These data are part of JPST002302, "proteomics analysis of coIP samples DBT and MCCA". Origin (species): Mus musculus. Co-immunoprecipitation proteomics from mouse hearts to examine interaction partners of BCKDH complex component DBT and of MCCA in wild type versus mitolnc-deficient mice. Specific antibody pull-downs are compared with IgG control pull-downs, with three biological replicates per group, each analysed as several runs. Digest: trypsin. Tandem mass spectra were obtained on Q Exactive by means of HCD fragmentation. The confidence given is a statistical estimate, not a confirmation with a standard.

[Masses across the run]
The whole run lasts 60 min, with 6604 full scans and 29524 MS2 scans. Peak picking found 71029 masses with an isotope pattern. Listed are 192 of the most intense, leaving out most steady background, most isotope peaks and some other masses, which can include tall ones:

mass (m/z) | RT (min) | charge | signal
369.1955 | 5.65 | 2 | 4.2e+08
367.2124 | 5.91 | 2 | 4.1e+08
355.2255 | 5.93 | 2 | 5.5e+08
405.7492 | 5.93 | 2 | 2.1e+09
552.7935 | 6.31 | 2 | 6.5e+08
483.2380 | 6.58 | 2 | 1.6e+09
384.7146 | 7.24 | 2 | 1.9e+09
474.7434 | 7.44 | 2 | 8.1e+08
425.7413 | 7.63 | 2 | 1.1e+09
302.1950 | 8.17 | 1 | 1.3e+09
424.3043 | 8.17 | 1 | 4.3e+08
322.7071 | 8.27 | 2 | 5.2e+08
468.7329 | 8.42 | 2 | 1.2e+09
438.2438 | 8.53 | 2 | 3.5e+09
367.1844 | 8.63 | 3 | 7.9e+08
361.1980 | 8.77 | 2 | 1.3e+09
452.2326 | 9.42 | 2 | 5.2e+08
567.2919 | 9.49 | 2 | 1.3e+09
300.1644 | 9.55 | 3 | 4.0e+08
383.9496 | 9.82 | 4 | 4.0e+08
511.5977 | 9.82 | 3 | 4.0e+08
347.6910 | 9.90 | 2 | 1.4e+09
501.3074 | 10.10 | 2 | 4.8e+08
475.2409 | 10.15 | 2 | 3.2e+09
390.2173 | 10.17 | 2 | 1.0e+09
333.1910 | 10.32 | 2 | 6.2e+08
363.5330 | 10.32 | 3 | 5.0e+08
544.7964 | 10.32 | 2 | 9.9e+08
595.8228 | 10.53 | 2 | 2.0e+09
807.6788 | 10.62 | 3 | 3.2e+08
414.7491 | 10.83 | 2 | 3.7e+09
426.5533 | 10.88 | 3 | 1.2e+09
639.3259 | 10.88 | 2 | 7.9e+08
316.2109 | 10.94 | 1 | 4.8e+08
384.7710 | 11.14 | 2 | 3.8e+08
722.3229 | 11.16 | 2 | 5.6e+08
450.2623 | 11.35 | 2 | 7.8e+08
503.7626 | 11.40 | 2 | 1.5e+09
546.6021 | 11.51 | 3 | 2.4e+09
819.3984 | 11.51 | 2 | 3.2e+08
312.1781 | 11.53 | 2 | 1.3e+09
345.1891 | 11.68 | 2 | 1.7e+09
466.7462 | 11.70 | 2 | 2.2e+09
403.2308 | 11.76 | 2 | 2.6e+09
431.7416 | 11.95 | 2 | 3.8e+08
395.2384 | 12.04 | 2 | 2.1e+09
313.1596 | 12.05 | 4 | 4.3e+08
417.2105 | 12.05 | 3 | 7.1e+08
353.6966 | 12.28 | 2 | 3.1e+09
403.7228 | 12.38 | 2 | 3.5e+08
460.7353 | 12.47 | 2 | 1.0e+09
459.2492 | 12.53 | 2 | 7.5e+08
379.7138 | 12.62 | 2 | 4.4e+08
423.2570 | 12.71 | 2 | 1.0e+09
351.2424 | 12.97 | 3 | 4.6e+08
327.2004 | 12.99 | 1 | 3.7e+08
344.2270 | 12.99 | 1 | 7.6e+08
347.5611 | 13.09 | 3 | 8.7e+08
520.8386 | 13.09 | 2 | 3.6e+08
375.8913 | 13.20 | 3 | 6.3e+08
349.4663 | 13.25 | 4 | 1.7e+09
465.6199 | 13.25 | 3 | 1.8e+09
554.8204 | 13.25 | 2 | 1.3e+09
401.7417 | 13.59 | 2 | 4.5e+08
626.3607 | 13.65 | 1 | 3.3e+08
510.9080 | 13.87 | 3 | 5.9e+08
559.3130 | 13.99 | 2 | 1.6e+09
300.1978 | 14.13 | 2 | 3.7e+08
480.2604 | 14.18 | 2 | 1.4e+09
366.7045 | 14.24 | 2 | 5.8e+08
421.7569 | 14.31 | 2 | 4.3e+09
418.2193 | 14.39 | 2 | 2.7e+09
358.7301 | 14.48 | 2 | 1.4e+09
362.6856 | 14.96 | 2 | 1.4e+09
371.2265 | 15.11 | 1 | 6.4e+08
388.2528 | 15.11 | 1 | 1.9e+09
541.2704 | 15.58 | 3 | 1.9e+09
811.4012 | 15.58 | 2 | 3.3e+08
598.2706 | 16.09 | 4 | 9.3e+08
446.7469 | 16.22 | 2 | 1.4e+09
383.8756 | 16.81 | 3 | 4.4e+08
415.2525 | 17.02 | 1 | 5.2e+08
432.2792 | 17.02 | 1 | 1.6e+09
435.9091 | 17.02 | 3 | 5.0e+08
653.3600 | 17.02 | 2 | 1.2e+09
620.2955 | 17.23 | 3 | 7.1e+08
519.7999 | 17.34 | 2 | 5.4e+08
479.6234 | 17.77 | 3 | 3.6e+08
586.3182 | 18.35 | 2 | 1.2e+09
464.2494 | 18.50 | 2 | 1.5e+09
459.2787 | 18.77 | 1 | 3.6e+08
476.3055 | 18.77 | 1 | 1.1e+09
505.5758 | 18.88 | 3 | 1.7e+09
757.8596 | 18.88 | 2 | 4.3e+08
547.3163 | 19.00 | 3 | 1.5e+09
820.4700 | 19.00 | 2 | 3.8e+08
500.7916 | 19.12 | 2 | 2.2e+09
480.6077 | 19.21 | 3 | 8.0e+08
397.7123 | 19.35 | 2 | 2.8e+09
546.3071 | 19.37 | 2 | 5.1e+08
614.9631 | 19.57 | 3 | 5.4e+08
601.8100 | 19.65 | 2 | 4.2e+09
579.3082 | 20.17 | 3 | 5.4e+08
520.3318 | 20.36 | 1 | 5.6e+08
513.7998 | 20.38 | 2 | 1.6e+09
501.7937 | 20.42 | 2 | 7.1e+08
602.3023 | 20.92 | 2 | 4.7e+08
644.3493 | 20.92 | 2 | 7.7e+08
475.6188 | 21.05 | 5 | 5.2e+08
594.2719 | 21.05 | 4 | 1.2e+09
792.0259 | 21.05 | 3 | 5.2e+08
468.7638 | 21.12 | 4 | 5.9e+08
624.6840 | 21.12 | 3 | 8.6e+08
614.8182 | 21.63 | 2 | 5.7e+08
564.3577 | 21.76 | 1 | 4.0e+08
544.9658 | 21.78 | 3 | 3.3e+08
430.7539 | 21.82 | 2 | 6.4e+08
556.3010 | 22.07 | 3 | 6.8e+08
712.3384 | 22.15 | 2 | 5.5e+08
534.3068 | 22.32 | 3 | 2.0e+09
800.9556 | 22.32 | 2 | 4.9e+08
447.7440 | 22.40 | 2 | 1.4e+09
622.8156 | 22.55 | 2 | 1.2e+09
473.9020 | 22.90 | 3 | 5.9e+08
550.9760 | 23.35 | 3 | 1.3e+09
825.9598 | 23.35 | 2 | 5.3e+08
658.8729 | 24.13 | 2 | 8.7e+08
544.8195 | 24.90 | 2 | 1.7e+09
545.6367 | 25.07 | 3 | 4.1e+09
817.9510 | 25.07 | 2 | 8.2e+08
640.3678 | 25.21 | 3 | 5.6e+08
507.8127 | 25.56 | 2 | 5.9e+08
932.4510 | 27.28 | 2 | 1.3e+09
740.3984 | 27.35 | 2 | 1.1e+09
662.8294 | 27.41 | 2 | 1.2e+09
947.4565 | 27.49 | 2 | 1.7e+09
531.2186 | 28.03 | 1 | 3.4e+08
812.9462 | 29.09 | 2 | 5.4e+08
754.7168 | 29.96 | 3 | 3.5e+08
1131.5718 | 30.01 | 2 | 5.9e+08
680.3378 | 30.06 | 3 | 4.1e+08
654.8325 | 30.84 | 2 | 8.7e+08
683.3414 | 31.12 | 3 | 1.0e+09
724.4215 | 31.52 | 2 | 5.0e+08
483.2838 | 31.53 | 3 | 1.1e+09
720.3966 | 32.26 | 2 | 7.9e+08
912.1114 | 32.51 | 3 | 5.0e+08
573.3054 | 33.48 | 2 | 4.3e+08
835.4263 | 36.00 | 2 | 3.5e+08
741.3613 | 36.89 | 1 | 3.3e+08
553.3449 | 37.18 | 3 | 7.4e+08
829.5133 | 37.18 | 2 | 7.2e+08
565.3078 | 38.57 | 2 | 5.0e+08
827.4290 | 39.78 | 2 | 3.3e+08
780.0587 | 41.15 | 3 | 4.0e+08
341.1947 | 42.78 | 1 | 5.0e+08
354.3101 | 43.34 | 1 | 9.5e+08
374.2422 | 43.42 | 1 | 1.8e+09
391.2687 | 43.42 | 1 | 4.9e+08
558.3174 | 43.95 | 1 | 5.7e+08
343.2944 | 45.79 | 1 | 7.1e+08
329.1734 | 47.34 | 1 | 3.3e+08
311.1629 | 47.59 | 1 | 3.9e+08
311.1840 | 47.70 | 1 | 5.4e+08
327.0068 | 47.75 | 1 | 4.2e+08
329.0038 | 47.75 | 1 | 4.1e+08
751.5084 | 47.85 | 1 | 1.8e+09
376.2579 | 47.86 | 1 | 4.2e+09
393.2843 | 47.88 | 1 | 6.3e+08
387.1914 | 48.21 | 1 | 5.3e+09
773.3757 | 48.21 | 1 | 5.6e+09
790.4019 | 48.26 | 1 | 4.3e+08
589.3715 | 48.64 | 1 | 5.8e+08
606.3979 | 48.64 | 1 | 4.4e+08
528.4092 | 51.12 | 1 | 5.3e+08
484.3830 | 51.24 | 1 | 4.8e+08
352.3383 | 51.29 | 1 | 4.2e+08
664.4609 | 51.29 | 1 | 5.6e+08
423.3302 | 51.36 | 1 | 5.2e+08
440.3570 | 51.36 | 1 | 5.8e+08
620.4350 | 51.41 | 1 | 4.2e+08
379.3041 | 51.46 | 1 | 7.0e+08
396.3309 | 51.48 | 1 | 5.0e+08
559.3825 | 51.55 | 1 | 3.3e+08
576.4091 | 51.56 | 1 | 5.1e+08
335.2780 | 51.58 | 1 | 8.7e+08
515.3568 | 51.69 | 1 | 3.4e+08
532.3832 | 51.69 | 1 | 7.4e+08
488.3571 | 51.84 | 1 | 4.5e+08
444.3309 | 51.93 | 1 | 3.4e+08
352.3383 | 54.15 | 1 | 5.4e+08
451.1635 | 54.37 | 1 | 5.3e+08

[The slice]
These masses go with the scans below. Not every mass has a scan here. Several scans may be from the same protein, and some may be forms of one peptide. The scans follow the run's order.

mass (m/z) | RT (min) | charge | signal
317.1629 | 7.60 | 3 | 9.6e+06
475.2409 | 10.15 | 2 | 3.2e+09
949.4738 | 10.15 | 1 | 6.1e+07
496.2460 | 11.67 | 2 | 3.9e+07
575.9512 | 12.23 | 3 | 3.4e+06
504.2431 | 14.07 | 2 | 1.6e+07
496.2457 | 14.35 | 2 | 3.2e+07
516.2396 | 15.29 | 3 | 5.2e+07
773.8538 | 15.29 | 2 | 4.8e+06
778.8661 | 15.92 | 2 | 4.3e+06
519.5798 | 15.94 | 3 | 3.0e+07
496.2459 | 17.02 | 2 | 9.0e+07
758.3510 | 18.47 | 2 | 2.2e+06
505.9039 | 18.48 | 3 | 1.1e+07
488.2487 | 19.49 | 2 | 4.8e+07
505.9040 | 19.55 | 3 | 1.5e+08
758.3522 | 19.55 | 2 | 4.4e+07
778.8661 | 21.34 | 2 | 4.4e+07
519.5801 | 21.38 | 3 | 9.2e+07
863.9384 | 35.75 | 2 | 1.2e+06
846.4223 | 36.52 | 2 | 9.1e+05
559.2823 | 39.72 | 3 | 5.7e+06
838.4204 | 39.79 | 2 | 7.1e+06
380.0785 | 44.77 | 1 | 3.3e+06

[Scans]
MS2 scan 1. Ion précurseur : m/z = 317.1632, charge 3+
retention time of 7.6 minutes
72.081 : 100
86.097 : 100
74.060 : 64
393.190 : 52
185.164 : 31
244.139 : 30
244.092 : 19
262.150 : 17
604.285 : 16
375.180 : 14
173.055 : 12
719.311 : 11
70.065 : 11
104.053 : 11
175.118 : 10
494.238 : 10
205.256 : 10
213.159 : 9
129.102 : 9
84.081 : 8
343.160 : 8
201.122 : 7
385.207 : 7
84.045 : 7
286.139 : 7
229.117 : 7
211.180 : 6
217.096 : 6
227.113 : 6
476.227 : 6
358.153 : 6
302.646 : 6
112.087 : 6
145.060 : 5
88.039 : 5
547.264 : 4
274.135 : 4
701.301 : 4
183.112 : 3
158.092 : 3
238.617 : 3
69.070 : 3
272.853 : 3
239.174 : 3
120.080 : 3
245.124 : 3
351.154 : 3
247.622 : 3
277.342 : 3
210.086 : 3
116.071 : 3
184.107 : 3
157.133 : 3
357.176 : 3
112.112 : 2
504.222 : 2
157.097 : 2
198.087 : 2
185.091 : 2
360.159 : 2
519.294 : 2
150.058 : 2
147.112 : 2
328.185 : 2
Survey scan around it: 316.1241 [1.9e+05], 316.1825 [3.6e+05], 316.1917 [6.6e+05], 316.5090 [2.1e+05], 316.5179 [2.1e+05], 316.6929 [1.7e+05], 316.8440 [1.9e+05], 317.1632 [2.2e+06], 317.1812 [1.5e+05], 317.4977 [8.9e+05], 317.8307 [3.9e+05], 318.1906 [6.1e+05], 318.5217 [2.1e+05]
Marked peaks: 72.081 [Imm-V], 74.060 [Imm-T], 86.097 [Imm-L/I], 88.039 [Imm-D], 104.053 [Imm-M], 112.087 [Imm-R-NH3], 145.060 [int. DG-CO], 158.092 [y1-NH3+], 173.055 [int. DG], 175.118 [y1+], 185.164 [a2+], 201.122 [int. ID-CO], 213.159 [b2+], 229.117 [int. ID], 238.617 [y4-H2O++], 244.092 [int. DGA], 244.139 [y2-H2O+], 245.124 [y2-NH3+], 247.622 [y4++], 262.150 [y2+], 274.135 [y5-H2O++], 286.139 [int. IDG], 302.646 [y6-H2O++], 328.185 [b3+], 357.176 [int. IDGA], 360.159 [y7-H2O++], 375.180 [y3-H2O+], 385.207 [b4+], 393.190 [y3+], 476.227 [y4-H2O+], 494.238 [y4+], 547.264 [y5-H2O+], 604.285 [y6-H2O+], 719.311 [y7-H2O+]
ID: VIDGATMSR (99%)

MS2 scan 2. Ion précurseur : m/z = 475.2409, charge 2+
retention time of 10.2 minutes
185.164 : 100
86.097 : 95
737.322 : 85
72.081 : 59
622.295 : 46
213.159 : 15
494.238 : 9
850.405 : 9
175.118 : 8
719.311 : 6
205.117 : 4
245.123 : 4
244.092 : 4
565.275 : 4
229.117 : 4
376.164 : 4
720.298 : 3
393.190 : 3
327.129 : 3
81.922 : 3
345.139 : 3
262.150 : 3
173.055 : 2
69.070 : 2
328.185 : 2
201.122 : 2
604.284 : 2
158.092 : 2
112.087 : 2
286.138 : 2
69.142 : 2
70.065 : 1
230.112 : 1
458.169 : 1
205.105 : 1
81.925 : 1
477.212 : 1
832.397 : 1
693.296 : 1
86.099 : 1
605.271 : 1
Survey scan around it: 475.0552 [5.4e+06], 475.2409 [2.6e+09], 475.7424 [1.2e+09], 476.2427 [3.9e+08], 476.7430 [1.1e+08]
The same neutral mass as scan 1, in a different charge state, but 3 min later. Shared peaks include scan 1's b2+, b3+, y1+, y2+, y3+ and y4+.
Marked peaks: 72.081 [Imm-V], 86.097 [Imm-L/I], 112.087 [Imm-R-NH3], 158.092 [y1-NH3+], 173.055 [int. DG], 175.118 [y1+], 185.164 [a2+], 201.122 [int. ID-CO], 213.159 [b2+], 229.117 [int. ID], 230.112 [int. GAT], 244.092 [int. DGA], 245.123 [y2-NH3+], 262.150 [y2+], 286.138 [int. IDG], 328.185 [b3+], 345.139 [int. DGAT], 376.164 [y3-NH3+], 393.190 [y3+], 477.212 [y4-NH3+], 494.238 [y4+], 565.275 [y5+], 604.284 [y6-H2O+], 605.271 [y6-NH3+], 622.295 [y6+], 719.311 [y7-H2O+], 720.298 [y7-NH3+], 737.322 [y7+], 832.397 [y8-H2O+], 850.405 [y8+]
ID: VIDGATMSR (99%)

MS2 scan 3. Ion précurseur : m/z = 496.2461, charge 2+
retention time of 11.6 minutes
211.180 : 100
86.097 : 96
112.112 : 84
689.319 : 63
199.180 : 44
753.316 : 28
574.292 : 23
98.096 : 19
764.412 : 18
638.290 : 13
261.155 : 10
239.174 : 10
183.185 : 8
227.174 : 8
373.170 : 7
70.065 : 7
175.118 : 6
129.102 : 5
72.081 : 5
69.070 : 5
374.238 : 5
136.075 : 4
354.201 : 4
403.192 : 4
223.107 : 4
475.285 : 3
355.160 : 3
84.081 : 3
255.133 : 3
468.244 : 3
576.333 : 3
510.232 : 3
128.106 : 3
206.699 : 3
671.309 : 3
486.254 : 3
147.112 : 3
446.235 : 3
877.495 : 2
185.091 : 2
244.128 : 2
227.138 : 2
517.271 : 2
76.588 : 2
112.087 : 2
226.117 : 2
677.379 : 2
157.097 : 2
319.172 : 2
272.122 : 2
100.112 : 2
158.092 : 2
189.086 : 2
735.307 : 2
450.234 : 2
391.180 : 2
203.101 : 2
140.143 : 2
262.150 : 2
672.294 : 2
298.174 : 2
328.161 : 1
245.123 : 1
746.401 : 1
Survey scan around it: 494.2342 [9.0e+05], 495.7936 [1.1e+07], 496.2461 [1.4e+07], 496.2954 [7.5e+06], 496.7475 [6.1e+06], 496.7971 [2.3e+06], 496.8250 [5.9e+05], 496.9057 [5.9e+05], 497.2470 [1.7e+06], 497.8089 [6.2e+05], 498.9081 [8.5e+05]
Marked peaks: 72.081 [Imm-V], 86.097 [Imm-L/I], 98.096 [a1+], 112.087 [Imm-R-NH3], 158.092 [y1-NH3+], 175.118 [y1+], 211.180 [a2+], 239.174 [b2+], 245.123 [y2-NH3+], 262.150 [y2+], 354.201 [b3+], 446.235 [y4-CH4SO+], 510.232 [y4+], 517.271 [y5-CH4SO+], 574.292 [y6-CH4SO+], 638.290 [y6+], 689.319 [y7-CH4SO+], 735.307 [y7-H2O+], 753.316 [y7+]
ID: [+26.0157]-VIDGATM[+15.9949]SR (60%)

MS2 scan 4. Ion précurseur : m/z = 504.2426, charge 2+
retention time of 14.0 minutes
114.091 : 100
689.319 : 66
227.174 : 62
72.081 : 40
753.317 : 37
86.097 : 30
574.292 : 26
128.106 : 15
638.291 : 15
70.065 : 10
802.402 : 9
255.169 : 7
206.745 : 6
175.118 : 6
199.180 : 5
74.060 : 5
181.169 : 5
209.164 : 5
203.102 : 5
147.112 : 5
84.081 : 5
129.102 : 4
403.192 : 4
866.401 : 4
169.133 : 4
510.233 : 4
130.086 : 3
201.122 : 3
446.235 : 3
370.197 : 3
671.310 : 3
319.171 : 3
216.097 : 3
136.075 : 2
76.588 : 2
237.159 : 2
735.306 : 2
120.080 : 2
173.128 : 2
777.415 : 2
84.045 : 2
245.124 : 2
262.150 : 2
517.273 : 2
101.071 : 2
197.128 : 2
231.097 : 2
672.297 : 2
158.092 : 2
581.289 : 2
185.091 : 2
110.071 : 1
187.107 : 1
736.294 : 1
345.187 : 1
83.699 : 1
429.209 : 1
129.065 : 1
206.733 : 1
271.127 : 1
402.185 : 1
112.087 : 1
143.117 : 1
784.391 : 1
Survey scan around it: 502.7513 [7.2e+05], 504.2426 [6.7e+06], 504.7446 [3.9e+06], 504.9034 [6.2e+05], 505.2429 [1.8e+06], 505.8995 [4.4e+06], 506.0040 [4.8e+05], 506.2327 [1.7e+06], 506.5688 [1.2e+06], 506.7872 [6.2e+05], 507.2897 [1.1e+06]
Marked peaks: 72.081 [Imm-V], 74.060 [Imm-T], 86.097 [Imm-L/I], 101.071 [int. GA-CO], 112.087 [Imm-R-NH3], 114.091 [a1+], 129.065 [int. GA], 158.092 [y1-NH3+], 175.118 [y1+], 227.174 [a2+], 237.159 [b2-H2O+], 245.124 [y2-NH3+], 255.169 [b2+], 262.150 [y2+], 345.187 [y3-CH4SO+], 370.197 [b3+], 446.235 [y4-CH4SO+], 510.233 [y4+], 517.273 [y5-CH4SO+], 574.292 [y6-CH4SO+], 581.289 [b6-H2O+], 638.291 [y6+], 689.319 [y7-CH4SO+], 735.306 [y7-H2O+], 736.294 [y7-NH3+], 753.317 [y7+], 802.402 [y8-CH4SO+], 866.401 [y8+]
ID: [+42.0106]-VIDGATM[+15.9949]SR (85%)

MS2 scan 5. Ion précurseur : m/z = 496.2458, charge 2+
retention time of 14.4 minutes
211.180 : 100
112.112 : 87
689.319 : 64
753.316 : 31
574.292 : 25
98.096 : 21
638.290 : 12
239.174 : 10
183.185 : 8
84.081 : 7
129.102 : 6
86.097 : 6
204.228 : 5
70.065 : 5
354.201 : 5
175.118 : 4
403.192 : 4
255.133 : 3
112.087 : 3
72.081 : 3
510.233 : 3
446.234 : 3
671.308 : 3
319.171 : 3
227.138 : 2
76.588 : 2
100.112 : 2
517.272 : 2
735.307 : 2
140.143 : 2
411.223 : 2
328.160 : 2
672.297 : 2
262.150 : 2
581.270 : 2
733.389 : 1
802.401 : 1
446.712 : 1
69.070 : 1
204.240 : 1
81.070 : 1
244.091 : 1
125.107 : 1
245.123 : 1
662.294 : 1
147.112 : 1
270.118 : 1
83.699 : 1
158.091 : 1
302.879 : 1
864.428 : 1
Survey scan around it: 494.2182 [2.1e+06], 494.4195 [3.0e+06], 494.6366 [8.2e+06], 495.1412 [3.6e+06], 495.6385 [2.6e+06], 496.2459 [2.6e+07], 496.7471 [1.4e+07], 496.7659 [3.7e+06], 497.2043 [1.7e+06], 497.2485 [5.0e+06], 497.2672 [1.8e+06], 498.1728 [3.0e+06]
Relative to scan 4, the neutral mass is about 15.99 Da lighter. The peaks in common include scan 4's y1+, y2+, y4+, y6+ and y7+. Moved by the same mass: scan 4's b2+ to 239.174, b3+ to 354.201.
Marked peaks: 72.081 [Imm-V], 86.097 [Imm-L/I], 98.096 [a1+], 112.087 [Imm-R-NH3], 158.091 [y1-NH3+], 175.118 [y1+], 211.180 [a2+], 239.174 [b2+], 244.091 [int. DGA], 245.123 [y2-NH3+], 262.150 [y2+], 354.201 [b3+], 411.223 [b4+], 446.234 [y4-CH4SO+], 510.233 [y4+], 517.272 [y5-CH4SO+], 574.292 [y6-CH4SO+], 581.270 [y5+], 638.290 [y6+], 689.319 [y7-CH4SO+], 735.307 [y7-H2O+], 753.316 [y7+], 802.401 [y8-CH4SO+]
ID: [+26.0157]-VIDGATM[+15.9949]SR (85%)

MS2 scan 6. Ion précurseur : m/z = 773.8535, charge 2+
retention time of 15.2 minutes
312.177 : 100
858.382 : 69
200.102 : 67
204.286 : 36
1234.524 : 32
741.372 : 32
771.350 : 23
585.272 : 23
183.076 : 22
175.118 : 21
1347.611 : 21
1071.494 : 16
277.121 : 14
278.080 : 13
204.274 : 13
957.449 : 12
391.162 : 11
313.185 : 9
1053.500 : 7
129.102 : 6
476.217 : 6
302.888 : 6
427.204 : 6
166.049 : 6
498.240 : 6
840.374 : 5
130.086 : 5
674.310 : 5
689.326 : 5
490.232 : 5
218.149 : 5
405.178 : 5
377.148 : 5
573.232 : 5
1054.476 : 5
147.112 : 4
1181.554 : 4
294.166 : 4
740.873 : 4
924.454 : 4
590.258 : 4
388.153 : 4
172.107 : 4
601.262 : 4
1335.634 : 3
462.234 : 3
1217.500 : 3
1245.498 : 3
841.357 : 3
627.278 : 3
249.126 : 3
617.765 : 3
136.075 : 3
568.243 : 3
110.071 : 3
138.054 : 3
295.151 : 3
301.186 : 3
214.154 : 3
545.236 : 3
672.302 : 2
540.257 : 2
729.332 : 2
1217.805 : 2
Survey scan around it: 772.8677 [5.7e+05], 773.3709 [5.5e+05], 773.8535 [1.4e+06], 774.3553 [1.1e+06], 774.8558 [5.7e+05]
Marked peaks: 110.071 [Imm-H], 172.107 [a2+], 175.118 [y1+], 183.076 [b2-NH3+], 200.102 [b2+], 249.126 [int. IM[+31.9898]-CO], 277.121 [int. IM[+31.9898]], 278.080 [int. M[+31.9898]N], 294.166 [y2-H2O+], 295.151 [y2-NH3+], 312.177 [y2+], 313.185 [b3+], 377.148 [int. M[+31.9898]NV], 391.162 [int. IM[+31.9898]N], 405.178 [int. QIM[+31.9898]], 427.204 [y3+], 476.217 [b4+], 490.232 [int. IM[+31.9898]NV], 498.240 [y4+], 568.243 [y5-NH3+], 573.232 [b5-NH3+], 585.272 [y5+], 590.258 [b5+], 617.765 [y10++], 672.302 [b6-NH3+], 674.310 [y11++], 689.326 [b6+], 729.332 [y12-H2O++], 771.350 [y6+], 840.374 [y7-H2O+], 841.357 [y7-NH3+], 858.382 [y7+], 957.449 [y8+], 1054.476 [y9-NH3+], 1071.494 [y9+], 1217.500 [y10-NH3+], 1234.524 [y10+], 1347.611 [y11+]
ID: AQIM[+31.9898]NVSWSADHR (90%)

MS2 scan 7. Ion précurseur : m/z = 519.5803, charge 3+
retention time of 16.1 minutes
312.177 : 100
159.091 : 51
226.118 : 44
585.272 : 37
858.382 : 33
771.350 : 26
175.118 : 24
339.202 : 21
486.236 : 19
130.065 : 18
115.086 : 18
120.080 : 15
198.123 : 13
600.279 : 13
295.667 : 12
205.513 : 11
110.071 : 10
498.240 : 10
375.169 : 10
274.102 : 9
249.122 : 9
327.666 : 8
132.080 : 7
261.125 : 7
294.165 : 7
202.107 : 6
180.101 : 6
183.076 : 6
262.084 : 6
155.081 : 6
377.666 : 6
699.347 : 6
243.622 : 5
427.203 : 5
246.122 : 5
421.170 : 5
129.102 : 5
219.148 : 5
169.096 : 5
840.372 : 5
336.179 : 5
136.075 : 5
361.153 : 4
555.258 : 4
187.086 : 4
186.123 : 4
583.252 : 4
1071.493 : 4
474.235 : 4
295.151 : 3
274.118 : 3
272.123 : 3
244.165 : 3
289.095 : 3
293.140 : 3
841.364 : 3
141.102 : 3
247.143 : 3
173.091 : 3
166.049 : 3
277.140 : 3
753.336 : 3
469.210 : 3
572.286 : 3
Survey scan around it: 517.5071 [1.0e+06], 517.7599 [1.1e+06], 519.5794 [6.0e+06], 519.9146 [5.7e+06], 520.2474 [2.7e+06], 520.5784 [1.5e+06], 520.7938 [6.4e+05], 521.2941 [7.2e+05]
Against scan 6, the neutral mass is about 10.03 Da heavier. Shared peaks include that scan's y1+, y2+, y3+, y4+, y5+, y6+, y7+ and y9+. Shifted by that mass: that scan's b4+ to 486.236, b5+ to 600.279, b6+ to 699.347.
Marked peaks: 110.071 [Imm-H], 159.091 [Imm-W], 175.118 [y1+], 198.123 [a2+], 226.118 [b2+], 246.122 [int. SW-CO], 261.125 [int. IM[+15.9949]], 262.084 [int. M[+15.9949]N], 274.102 [int. SAD], 274.118 [int. SW], 293.140 [y5++], 294.165 [y2-H2O+], 295.151 [y2-NH3+], 312.177 [y2+], 339.202 [b3+], 361.153 [int. M[+15.9949]NV], 375.169 [int. IM[+15.9949]N], 377.666 [y6-NH3++], 427.203 [y3+], 469.210 [b4-NH3+], 474.235 [int. IM[+15.9949]NV], 486.236 [b4+], 498.240 [y4+], 572.286 [a5+], 583.252 [b5-NH3+], 585.272 [y5+], 600.279 [b5+], 699.347 [b6+], 753.336 [y6-H2O+], 771.350 [y6+], 840.372 [y7-H2O+], 841.364 [y7-NH3+], 858.382 [y7+], 1071.493 [y9+]
ID: [+26.0157]-AQIM[+15.9949]NVSWSADHR (90%)

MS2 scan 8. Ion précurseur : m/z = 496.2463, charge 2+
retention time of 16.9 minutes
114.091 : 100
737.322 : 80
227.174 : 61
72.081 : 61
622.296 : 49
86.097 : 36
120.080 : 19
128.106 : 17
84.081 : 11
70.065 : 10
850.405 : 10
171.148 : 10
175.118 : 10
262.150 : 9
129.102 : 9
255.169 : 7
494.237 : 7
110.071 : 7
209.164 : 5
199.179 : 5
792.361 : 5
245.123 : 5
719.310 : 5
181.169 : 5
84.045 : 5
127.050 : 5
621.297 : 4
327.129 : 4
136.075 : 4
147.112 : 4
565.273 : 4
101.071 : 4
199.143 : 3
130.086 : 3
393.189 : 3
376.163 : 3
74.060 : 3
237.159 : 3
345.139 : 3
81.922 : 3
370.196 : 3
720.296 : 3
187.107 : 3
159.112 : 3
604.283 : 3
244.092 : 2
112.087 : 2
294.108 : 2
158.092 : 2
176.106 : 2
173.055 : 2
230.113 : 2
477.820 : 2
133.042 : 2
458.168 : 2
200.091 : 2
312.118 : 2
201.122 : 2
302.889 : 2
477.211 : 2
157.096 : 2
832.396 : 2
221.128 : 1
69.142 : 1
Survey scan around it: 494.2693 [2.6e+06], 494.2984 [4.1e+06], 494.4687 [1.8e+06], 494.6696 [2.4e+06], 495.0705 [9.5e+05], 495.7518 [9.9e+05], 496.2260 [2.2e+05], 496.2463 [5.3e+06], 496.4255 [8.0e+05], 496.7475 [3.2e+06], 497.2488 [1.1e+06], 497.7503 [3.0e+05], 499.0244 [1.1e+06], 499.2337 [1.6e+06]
Compared with scan 4, this peptide measures about 15.99 Da lighter. Shared peaks include scan 4's b2+, b3+, y1+ and y2+. Shifted by that mass: scan 4's y4+ to 494.237, y6+ to 622.296, y7+ to 737.322, y8+ to 850.405.
Marked peaks: 72.081 [Imm-V], 74.060 [Imm-T], 86.097 [Imm-L/I], 112.087 [Imm-R-NH3], 114.091 [a1+], 158.092 [y1-NH3+], 173.055 [int. DG], 175.118 [y1+], 227.174 [a2+], 230.113 [int. GAT], 237.159 [b2-H2O+], 244.092 [int. DGA], 245.123 [y2-NH3+], 255.169 [b2+], 262.150 [y2+], 345.139 [int. DGAT], 370.196 [b3+], 376.163 [y3-NH3+], 393.189 [y3+], 477.211 [y4-NH3+], 494.237 [y4+], 565.273 [y5+], 604.283 [y6-H2O+], 622.296 [y6+], 719.310 [y7-H2O+], 720.296 [y7-NH3+], 737.322 [y7+], 832.396 [y8-H2O+], 850.405 [y8+]
ID: [+42.0106]-VIDGATMSR (85%)

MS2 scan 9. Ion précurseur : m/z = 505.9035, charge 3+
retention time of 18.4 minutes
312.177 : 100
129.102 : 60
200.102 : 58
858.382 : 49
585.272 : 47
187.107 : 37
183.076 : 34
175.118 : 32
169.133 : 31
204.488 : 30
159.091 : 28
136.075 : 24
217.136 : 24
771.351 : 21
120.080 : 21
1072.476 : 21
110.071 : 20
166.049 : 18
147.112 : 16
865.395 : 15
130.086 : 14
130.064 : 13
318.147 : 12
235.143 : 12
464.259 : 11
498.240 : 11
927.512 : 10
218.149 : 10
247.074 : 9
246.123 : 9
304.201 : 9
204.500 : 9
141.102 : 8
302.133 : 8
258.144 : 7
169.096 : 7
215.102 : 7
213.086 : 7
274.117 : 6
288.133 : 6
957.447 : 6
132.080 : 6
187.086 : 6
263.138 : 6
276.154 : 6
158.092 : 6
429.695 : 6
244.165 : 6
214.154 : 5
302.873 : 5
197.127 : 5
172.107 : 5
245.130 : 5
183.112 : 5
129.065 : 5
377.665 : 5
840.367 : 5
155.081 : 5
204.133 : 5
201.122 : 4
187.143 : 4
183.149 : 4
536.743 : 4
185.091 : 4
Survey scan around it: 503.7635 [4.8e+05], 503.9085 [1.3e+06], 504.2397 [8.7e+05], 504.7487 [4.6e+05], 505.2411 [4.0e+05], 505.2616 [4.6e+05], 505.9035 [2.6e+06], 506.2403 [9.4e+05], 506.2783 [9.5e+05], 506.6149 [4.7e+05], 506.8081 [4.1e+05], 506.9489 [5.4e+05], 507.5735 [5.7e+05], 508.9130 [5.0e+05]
Relative to scan 6, this peptide measures about 31.00 Da lighter. The peaks in common include scan 6's b2+, y1+, y2+, y4+, y5+, y6+, y7+ and y8+.
Marked peaks: 110.071 [Imm-H], 158.092 [y1-NH3+], 159.091 [Imm-W], 169.096 [int. VS-H2O], 172.107 [a2+], 175.118 [y1+], 183.076 [b2-NH3+], 187.107 [int. VS], 200.102 [b2+], 215.102 [int. N[+0.9840]V], 217.136 [int. IM-CO], 245.130 [int. IM], 246.123 [int. SW-CO], 247.074 [int. MN[+0.9840]], 274.117 [int. SW], 302.133 [int. N[+0.9840]VS], 312.177 [y2+], 377.665 [y6-NH3++], 429.695 [y7++], 498.240 [y4+], 536.743 [y9++], 585.272 [y5+], 771.351 [y6+], 840.367 [y7-H2O+], 858.382 [y7+], 957.447 [y8+], 1072.476 [y9+]
ID: AQIMN[+0.9840]VSWSADHR (99%)

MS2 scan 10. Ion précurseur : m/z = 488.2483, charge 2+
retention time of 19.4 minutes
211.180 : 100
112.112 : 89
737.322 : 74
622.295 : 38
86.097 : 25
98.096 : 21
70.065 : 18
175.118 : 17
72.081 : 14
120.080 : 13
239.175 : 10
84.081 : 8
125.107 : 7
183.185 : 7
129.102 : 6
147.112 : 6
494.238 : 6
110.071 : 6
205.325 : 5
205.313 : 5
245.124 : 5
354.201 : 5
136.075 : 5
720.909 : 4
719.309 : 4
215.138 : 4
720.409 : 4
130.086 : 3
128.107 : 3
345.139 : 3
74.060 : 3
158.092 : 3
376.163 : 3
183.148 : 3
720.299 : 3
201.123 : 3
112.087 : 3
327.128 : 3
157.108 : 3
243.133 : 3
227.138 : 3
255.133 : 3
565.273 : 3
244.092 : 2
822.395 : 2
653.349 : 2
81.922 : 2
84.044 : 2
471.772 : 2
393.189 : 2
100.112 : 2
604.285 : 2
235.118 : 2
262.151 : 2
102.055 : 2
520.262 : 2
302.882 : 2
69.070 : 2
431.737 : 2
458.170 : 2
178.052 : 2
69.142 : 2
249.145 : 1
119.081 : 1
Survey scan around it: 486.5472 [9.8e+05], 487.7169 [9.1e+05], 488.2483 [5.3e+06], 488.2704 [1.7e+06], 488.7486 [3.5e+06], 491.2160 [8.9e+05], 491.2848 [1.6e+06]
Compared with scan 5, this peptide measures about 16.00 Da lighter. The peaks in common include scan 5's b2+, b3+, y1+ and y2+. Moved by the same mass: scan 5's y4+ to 494.238, y5+ to 565.273, y6+ to 622.295, y7+ to 737.322.
Marked peaks: 72.081 [Imm-V], 74.060 [Imm-T], 86.097 [Imm-L/I], 98.096 [a1+], 112.087 [Imm-R-NH3], 157.108 [y1-H2O+], 158.092 [y1-NH3+], 175.118 [y1+], 211.180 [a2+], 239.175 [b2+], 244.092 [int. DGA], 245.124 [y2-NH3+], 262.151 [y2+], 345.139 [int. DGAT], 354.201 [b3+], 376.163 [y3-NH3+], 393.189 [y3+], 494.238 [y4+], 565.273 [y5+], 604.285 [y6-H2O+], 622.295 [y6+], 719.309 [y7-H2O+], 720.299 [y7-NH3+], 737.322 [y7+]
ID: [+26.0157]-VIDGATMSR (85%)

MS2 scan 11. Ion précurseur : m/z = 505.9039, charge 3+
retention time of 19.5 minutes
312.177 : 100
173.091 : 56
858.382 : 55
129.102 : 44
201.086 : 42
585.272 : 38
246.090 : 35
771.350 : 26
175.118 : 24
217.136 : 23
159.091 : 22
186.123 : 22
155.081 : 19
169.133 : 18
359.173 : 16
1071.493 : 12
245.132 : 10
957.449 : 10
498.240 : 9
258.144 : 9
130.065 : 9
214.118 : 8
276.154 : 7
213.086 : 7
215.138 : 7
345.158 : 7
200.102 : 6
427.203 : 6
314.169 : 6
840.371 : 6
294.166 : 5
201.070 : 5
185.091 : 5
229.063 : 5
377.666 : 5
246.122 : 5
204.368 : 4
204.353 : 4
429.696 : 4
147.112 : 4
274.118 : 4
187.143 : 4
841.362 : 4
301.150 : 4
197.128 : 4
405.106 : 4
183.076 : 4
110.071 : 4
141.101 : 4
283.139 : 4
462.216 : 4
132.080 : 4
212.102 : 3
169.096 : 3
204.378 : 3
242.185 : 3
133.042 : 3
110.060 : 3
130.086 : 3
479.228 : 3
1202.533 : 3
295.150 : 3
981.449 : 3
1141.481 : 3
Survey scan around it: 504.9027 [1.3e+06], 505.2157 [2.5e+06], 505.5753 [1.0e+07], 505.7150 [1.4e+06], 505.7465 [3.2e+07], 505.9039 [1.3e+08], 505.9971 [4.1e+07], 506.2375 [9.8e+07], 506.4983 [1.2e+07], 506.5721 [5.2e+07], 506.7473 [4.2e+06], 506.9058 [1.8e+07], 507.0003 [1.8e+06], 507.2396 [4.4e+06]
Same precursor as scan 9. A modification may sit on another residue here, which would move the fragments between the two sites. Recurring here: scan 9's y1+, y2+, y4+, y5+, y6+, y7+, y7++ and y8+.
Marked peaks: 110.071 [Imm-H], 159.091 [Imm-W], 173.091 [a2+], 175.118 [y1+], 183.076 [b2-H2O+], 186.123 [int. NV-CO], 201.086 [b2+], 214.118 [int. NV], 217.136 [int. IM-CO], 245.132 [int. IM], 246.090 [int. MN], 246.122 [int. SW-CO], 274.118 [int. SW], 283.139 [int. NVS-H2O], 294.166 [y2-H2O+], 295.150 [y2-NH3+], 301.150 [int. NVS], 312.177 [y2+], 314.169 [b3+], 345.158 [int. MNV], 359.173 [int. IMN], 377.666 [y6-NH3++], 427.203 [y3+], 429.696 [y7++], 479.228 [y8++], 498.240 [y4+], 585.272 [y5+], 771.350 [y6+], 840.371 [y7-H2O+], 841.362 [y7-NH3+], 858.382 [y7+], 957.449 [y8+], 1071.493 [y9+], 1202.533 [y10+]
ID: AQ[+0.9840]IMNVSWSADHR (98%)

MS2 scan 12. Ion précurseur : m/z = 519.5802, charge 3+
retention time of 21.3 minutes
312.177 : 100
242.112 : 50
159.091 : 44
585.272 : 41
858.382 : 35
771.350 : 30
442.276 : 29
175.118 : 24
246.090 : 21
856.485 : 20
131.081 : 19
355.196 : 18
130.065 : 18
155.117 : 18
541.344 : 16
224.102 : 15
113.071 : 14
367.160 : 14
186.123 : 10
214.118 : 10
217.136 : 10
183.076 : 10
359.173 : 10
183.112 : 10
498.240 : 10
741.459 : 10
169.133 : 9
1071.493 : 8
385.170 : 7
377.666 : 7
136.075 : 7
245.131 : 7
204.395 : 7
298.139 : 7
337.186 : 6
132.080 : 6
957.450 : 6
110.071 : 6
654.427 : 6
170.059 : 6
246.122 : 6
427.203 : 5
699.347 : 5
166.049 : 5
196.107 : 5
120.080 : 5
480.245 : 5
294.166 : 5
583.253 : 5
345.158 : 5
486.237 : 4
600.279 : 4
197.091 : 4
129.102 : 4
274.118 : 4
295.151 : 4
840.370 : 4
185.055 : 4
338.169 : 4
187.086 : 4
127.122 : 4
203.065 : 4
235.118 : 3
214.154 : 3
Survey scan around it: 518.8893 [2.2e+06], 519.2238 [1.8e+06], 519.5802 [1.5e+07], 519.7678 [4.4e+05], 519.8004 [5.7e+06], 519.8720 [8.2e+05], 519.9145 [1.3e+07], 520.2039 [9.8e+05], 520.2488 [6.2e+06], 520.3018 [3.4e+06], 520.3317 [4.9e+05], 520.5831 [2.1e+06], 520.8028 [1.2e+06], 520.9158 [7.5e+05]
Against scan 6, the neutral mass is about 10.03 Da heavier. Recurring here: that scan's y2+, y3+, y4+, y5+, y6+, y7+, y8+ and y9+. Moved by the same mass: scan 6's b4+ to 486.237, b5+ to 600.279, b6+ to 699.347.
Marked peaks: 110.071 [Imm-H], 159.091 [Imm-W], 175.118 [y1+], 214.118 [a2+], 217.136 [int. IM-CO], 224.102 [b2-H2O+], 242.112 [b2+], 245.131 [int. IM], 246.090 [int. MN], 246.122 [int. SW-CO], 274.118 [int. SW], 294.166 [y2-H2O+], 295.151 [y2-NH3+], 312.177 [y2+], 337.186 [b3-H2O+], 338.169 [b3-NH3+], 345.158 [int. MNV], 355.196 [b3+], 359.173 [int. IMN], 377.666 [y6-NH3++], 427.203 [y3+], 486.237 [b4+], 498.240 [y4+], 583.253 [b5-NH3+], 585.272 [y5+], 600.279 [b5+], 699.347 [b6+], 771.350 [y6+], 840.370 [y7-H2O+], 858.382 [y7+], 957.450 [y8+], 1071.493 [y9+]
ID: [+42.0106]-AQIMNVSWSADHR (85%)

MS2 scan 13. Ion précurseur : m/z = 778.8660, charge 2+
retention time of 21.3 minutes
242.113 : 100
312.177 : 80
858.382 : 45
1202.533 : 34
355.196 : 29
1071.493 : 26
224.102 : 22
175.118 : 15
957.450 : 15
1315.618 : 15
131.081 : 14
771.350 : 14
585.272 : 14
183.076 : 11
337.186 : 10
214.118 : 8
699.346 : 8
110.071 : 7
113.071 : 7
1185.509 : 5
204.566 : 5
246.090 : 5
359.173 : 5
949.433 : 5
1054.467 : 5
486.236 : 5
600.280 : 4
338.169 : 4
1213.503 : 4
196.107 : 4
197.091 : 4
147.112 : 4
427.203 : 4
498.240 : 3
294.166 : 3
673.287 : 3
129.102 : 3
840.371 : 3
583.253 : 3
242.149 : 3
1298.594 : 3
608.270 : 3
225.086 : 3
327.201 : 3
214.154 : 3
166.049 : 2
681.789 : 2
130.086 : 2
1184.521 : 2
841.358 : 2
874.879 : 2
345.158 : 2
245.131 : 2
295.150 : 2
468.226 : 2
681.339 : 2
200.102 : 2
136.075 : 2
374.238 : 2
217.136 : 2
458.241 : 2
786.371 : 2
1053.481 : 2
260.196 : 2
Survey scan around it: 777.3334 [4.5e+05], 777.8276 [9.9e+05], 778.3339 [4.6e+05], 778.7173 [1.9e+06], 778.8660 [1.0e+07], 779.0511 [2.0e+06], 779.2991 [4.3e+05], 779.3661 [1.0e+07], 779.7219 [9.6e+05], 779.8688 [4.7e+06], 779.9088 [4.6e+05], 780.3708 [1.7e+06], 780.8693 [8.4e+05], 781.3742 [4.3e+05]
The same neutral mass as scan 12, in a different charge state and at about the same time. Shared peaks include scan 12's y2+, y3+, y4+, y5+, y6+, y7+, y8+ and y9+.
Marked peaks: 110.071 [Imm-H], 175.118 [y1+], 214.118 [a2+], 214.154 [int. QI-CO], 217.136 [int. IM-CO], 224.102 [b2-H2O+], 225.086 [b2-NH3+], 242.113 [b2+], 242.149 [int. QI], 245.131 [int. IM], 246.090 [int. MN], 294.166 [y2-H2O+], 295.150 [y2-NH3+], 312.177 [y2+], 327.201 [a3+], 337.186 [b3-H2O+], 338.169 [b3-NH3+], 345.158 [int. MNV], 355.196 [b3+], 359.173 [int. IMN], 427.203 [y3+], 458.241 [a4+], 468.226 [b4-H2O+], 486.236 [b4+], 498.240 [y4+], 583.253 [b5-NH3+], 585.272 [y5+], 600.280 [b5+], 681.339 [b6-H2O+], 699.346 [b6+], 771.350 [y6+], 786.371 [b7+], 840.371 [y7-H2O+], 841.358 [y7-NH3+], 858.382 [y7+], 957.450 [y8+], 1053.481 [y9-H2O+], 1054.467 [y9-NH3+], 1071.493 [y9+], 1184.521 [y10-H2O+], 1185.509 [y10-NH3+], 1202.533 [y10+], 1298.594 [y11-NH3+], 1315.618 [y11+]
ID: [+42.0106]-AQIMNVSWSADHR (65%)

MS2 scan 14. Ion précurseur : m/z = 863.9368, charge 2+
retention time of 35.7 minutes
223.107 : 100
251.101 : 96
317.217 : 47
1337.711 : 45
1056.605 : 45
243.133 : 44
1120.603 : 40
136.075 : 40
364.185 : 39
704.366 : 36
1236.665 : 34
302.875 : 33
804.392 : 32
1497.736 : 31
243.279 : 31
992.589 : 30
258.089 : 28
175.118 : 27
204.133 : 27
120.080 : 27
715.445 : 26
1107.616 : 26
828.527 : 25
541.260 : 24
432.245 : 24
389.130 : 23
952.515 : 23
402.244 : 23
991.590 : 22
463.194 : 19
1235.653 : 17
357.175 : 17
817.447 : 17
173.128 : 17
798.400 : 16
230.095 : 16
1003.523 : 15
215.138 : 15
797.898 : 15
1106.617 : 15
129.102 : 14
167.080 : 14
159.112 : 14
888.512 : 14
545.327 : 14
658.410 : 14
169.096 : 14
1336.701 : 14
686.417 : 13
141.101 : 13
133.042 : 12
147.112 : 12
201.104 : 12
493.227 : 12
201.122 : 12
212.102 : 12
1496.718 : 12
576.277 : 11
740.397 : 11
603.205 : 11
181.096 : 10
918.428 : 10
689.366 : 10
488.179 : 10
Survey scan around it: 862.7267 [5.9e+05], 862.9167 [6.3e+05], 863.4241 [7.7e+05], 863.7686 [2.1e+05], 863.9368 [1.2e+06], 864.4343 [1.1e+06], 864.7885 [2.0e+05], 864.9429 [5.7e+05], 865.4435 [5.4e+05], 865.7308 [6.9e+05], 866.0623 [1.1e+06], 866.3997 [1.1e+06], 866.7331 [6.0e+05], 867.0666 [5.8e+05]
Marked peaks: 120.080 [Imm-F], 136.075 [Imm-Y], 204.133 [y1+], 223.107 [a2+], 251.101 [b2+], 317.217 [y2+], 357.175 [int. LEN], 364.185 [b3+], 432.245 [y3+], 493.227 [b4+], 545.327 [y4+], 658.410 [y5+], 689.366 [int. PAFM[+15.9949]LL], 888.512 [y7-CH4SO+], 952.515 [y7+], 1056.605 [y9-CH4SO+], 1120.603 [y9+]
ID: SYLENPAFM[+15.9949]LLDLK[+57.0215] (70%)

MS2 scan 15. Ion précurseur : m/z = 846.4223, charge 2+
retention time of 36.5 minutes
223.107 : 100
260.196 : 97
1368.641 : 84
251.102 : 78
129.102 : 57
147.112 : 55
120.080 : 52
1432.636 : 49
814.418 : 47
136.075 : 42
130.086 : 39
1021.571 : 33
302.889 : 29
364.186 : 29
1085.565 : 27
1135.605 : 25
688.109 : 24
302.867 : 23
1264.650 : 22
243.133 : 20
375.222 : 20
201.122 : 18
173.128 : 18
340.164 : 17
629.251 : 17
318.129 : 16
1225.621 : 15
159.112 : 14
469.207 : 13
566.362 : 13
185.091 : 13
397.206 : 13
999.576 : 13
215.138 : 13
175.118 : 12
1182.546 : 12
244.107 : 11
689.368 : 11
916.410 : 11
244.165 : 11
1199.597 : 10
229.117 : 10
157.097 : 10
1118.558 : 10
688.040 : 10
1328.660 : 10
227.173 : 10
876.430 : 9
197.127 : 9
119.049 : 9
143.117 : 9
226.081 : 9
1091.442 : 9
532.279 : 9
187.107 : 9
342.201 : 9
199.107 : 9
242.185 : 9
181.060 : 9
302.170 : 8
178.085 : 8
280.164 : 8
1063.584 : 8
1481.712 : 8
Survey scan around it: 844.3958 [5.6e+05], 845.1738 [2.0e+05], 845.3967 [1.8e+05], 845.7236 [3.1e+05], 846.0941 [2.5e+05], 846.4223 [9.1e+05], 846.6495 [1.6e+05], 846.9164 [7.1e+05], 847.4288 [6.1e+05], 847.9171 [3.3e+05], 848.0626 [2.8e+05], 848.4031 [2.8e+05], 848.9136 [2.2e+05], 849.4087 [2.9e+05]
Marked peaks: 120.080 [Imm-F], 129.102 [y1-H2O+], 130.086 [y1-NH3+], 136.075 [Imm-Y], 147.112 [y1+], 201.122 [int. LD-CO], 223.107 [a2+], 227.173 [int. LL], 229.117 [int. LD], 242.185 [y2-H2O+], 251.102 [b2+], 260.196 [y2+], 342.201 [int. LLD], 364.186 [b3+], 375.222 [y3+], 629.251 [b5+], 689.368 [int. PAFM[+15.9949]LL], 814.418 [parent-CH4SO++], 1063.584 [y9+], 1091.442 [b9+], 1264.650 [y11-CH4SO+], 1368.641 [b12-CH4SO+], 1432.636 [b12+]
ID: SYLENPAFM[+15.9949]LLDLK and a sodium ion in place of a proton (+21.982 Da), position not fixed by the fragments (85%)

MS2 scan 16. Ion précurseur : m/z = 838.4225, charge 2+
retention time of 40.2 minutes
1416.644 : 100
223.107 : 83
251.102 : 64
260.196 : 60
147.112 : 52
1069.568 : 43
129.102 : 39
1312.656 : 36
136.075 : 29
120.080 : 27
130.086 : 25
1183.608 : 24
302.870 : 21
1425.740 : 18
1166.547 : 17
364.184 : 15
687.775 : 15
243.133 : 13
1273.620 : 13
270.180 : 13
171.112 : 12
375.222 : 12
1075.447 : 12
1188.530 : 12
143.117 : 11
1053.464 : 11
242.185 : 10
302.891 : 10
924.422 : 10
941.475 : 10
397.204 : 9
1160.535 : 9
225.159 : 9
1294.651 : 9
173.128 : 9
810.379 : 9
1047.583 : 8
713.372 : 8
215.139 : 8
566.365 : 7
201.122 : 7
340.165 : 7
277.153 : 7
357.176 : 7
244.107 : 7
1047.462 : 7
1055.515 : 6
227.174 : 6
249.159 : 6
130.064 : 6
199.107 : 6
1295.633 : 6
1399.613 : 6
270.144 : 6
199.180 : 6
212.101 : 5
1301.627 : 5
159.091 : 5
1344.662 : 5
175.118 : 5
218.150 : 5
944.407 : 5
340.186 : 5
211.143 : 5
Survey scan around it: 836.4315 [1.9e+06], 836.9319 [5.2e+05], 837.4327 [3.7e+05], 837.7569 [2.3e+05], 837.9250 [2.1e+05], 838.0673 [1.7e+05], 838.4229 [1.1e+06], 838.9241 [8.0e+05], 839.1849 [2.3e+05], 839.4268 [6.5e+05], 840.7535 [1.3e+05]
Against scan 15, this peptide measures about 16.00 Da lighter. Shared peaks include scan 15's b2+, b3+, y1+, y2+ and y3+. Moved by the same mass: scan 15's b9+ to 1075.447, b12+ to 1416.644, y9+ to 1047.583.
Marked peaks: 120.080 [Imm-F], 129.102 [y1-H2O+], 130.086 [y1-NH3+], 136.075 [Imm-Y], 147.112 [y1+], 199.180 [int. LL-CO], 212.101 [int. NP], 223.107 [a2+], 227.174 [int. LL], 242.185 [y2-H2O+], 249.159 [int. YL-CO], 251.102 [b2+], 260.196 [y2+], 277.153 [int. YL], 364.184 [b3+], 375.222 [y3+], 713.372 [y12++], 944.407 [b8+], 1047.583 [y9+], 1075.447 [b9+], 1160.535 [a10+], 1188.530 [b10+], 1273.620 [a11+], 1294.651 [y11-H2O+], 1295.633 [y11-NH3+], 1301.627 [b11+], 1312.656 [y11+], 1399.613 [b12-NH3+], 1416.644 [b12+], 1425.740 [y12+]
ID: SYLENPAFMLLDLK, carrying a sodium ion in place of a proton (+21.982 Da) at an undetermined site (90%)

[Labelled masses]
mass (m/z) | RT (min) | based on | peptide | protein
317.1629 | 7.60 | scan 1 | VIDGATMSR | Dbt
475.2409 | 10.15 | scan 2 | VIDGATMSR | Dbt
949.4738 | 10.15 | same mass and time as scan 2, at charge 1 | VIDGATMSR | Dbt
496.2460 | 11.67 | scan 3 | [+26.0157]-VIDGATM[+15.9949]SR (uncertain) | Dbt, if the peptide is right
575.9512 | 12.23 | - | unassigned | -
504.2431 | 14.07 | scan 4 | [+42.0106]-VIDGATM[+15.9949]SR | Dbt
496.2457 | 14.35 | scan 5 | [+26.0157]-VIDGATM[+15.9949]SR | Dbt
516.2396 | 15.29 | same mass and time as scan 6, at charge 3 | AQIM[+31.9898]NVSWSADHR | Dbt
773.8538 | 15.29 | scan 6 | AQIM[+31.9898]NVSWSADHR | Dbt
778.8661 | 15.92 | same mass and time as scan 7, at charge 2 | [+26.0157]-AQIM[+15.9949]NVSWSADHR | Dbt
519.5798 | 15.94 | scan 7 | [+26.0157]-AQIM[+15.9949]NVSWSADHR | Dbt
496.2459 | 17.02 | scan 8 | [+42.0106]-VIDGATMSR | Dbt
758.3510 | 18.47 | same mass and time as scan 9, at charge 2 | AQIMN[+0.9840]VSWSADHR | Dbt
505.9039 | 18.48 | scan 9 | AQIMN[+0.9840]VSWSADHR | Dbt
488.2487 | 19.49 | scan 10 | [+26.0157]-VIDGATMSR | Dbt
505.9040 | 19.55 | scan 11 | AQ[+0.9840]IMNVSWSADHR | Dbt
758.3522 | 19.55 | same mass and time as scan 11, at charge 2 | AQ[+0.9840]IMNVSWSADHR | Dbt
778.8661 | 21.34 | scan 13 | [+42.0106]-AQIMNVSWSADHR (uncertain) | Dbt, if the peptide is right
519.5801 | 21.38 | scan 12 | [+42.0106]-AQIMNVSWSADHR | Dbt
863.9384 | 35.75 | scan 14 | SYLENPAFM[+15.9949]LLDLK[+57.0215] (uncertain) | Dbt, if the peptide is right
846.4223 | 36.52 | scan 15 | SYLENPAFM[+15.9949]LLDLK, carrying a sodium ion in place of a proton (+21.982 Da) at an undetermined site | Dbt
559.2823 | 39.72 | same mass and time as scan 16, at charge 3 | SYLENPAFMLLDLK + a sodium ion in place of a proton (+21.982 Da) (site open) | Dbt
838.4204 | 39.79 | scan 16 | SYLENPAFMLLDLK and a sodium ion in place of a proton (+21.982 Da), position not fixed by the fragments | Dbt
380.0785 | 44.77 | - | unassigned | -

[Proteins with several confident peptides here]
- Scans 1, 2, 4, 5, 6, 7, 8, 9, 10, 11, 12, 15 and 16: 3 peptides of Lipoamide acyltransferase component of branched-chain alpha-keto acid dehydrogenase complex, mitochondrial (Dbt, P53395). These scans cover residues 441-462 and 469-482 of its 482 residues. Scans 3, 13 and 14 may belong here too.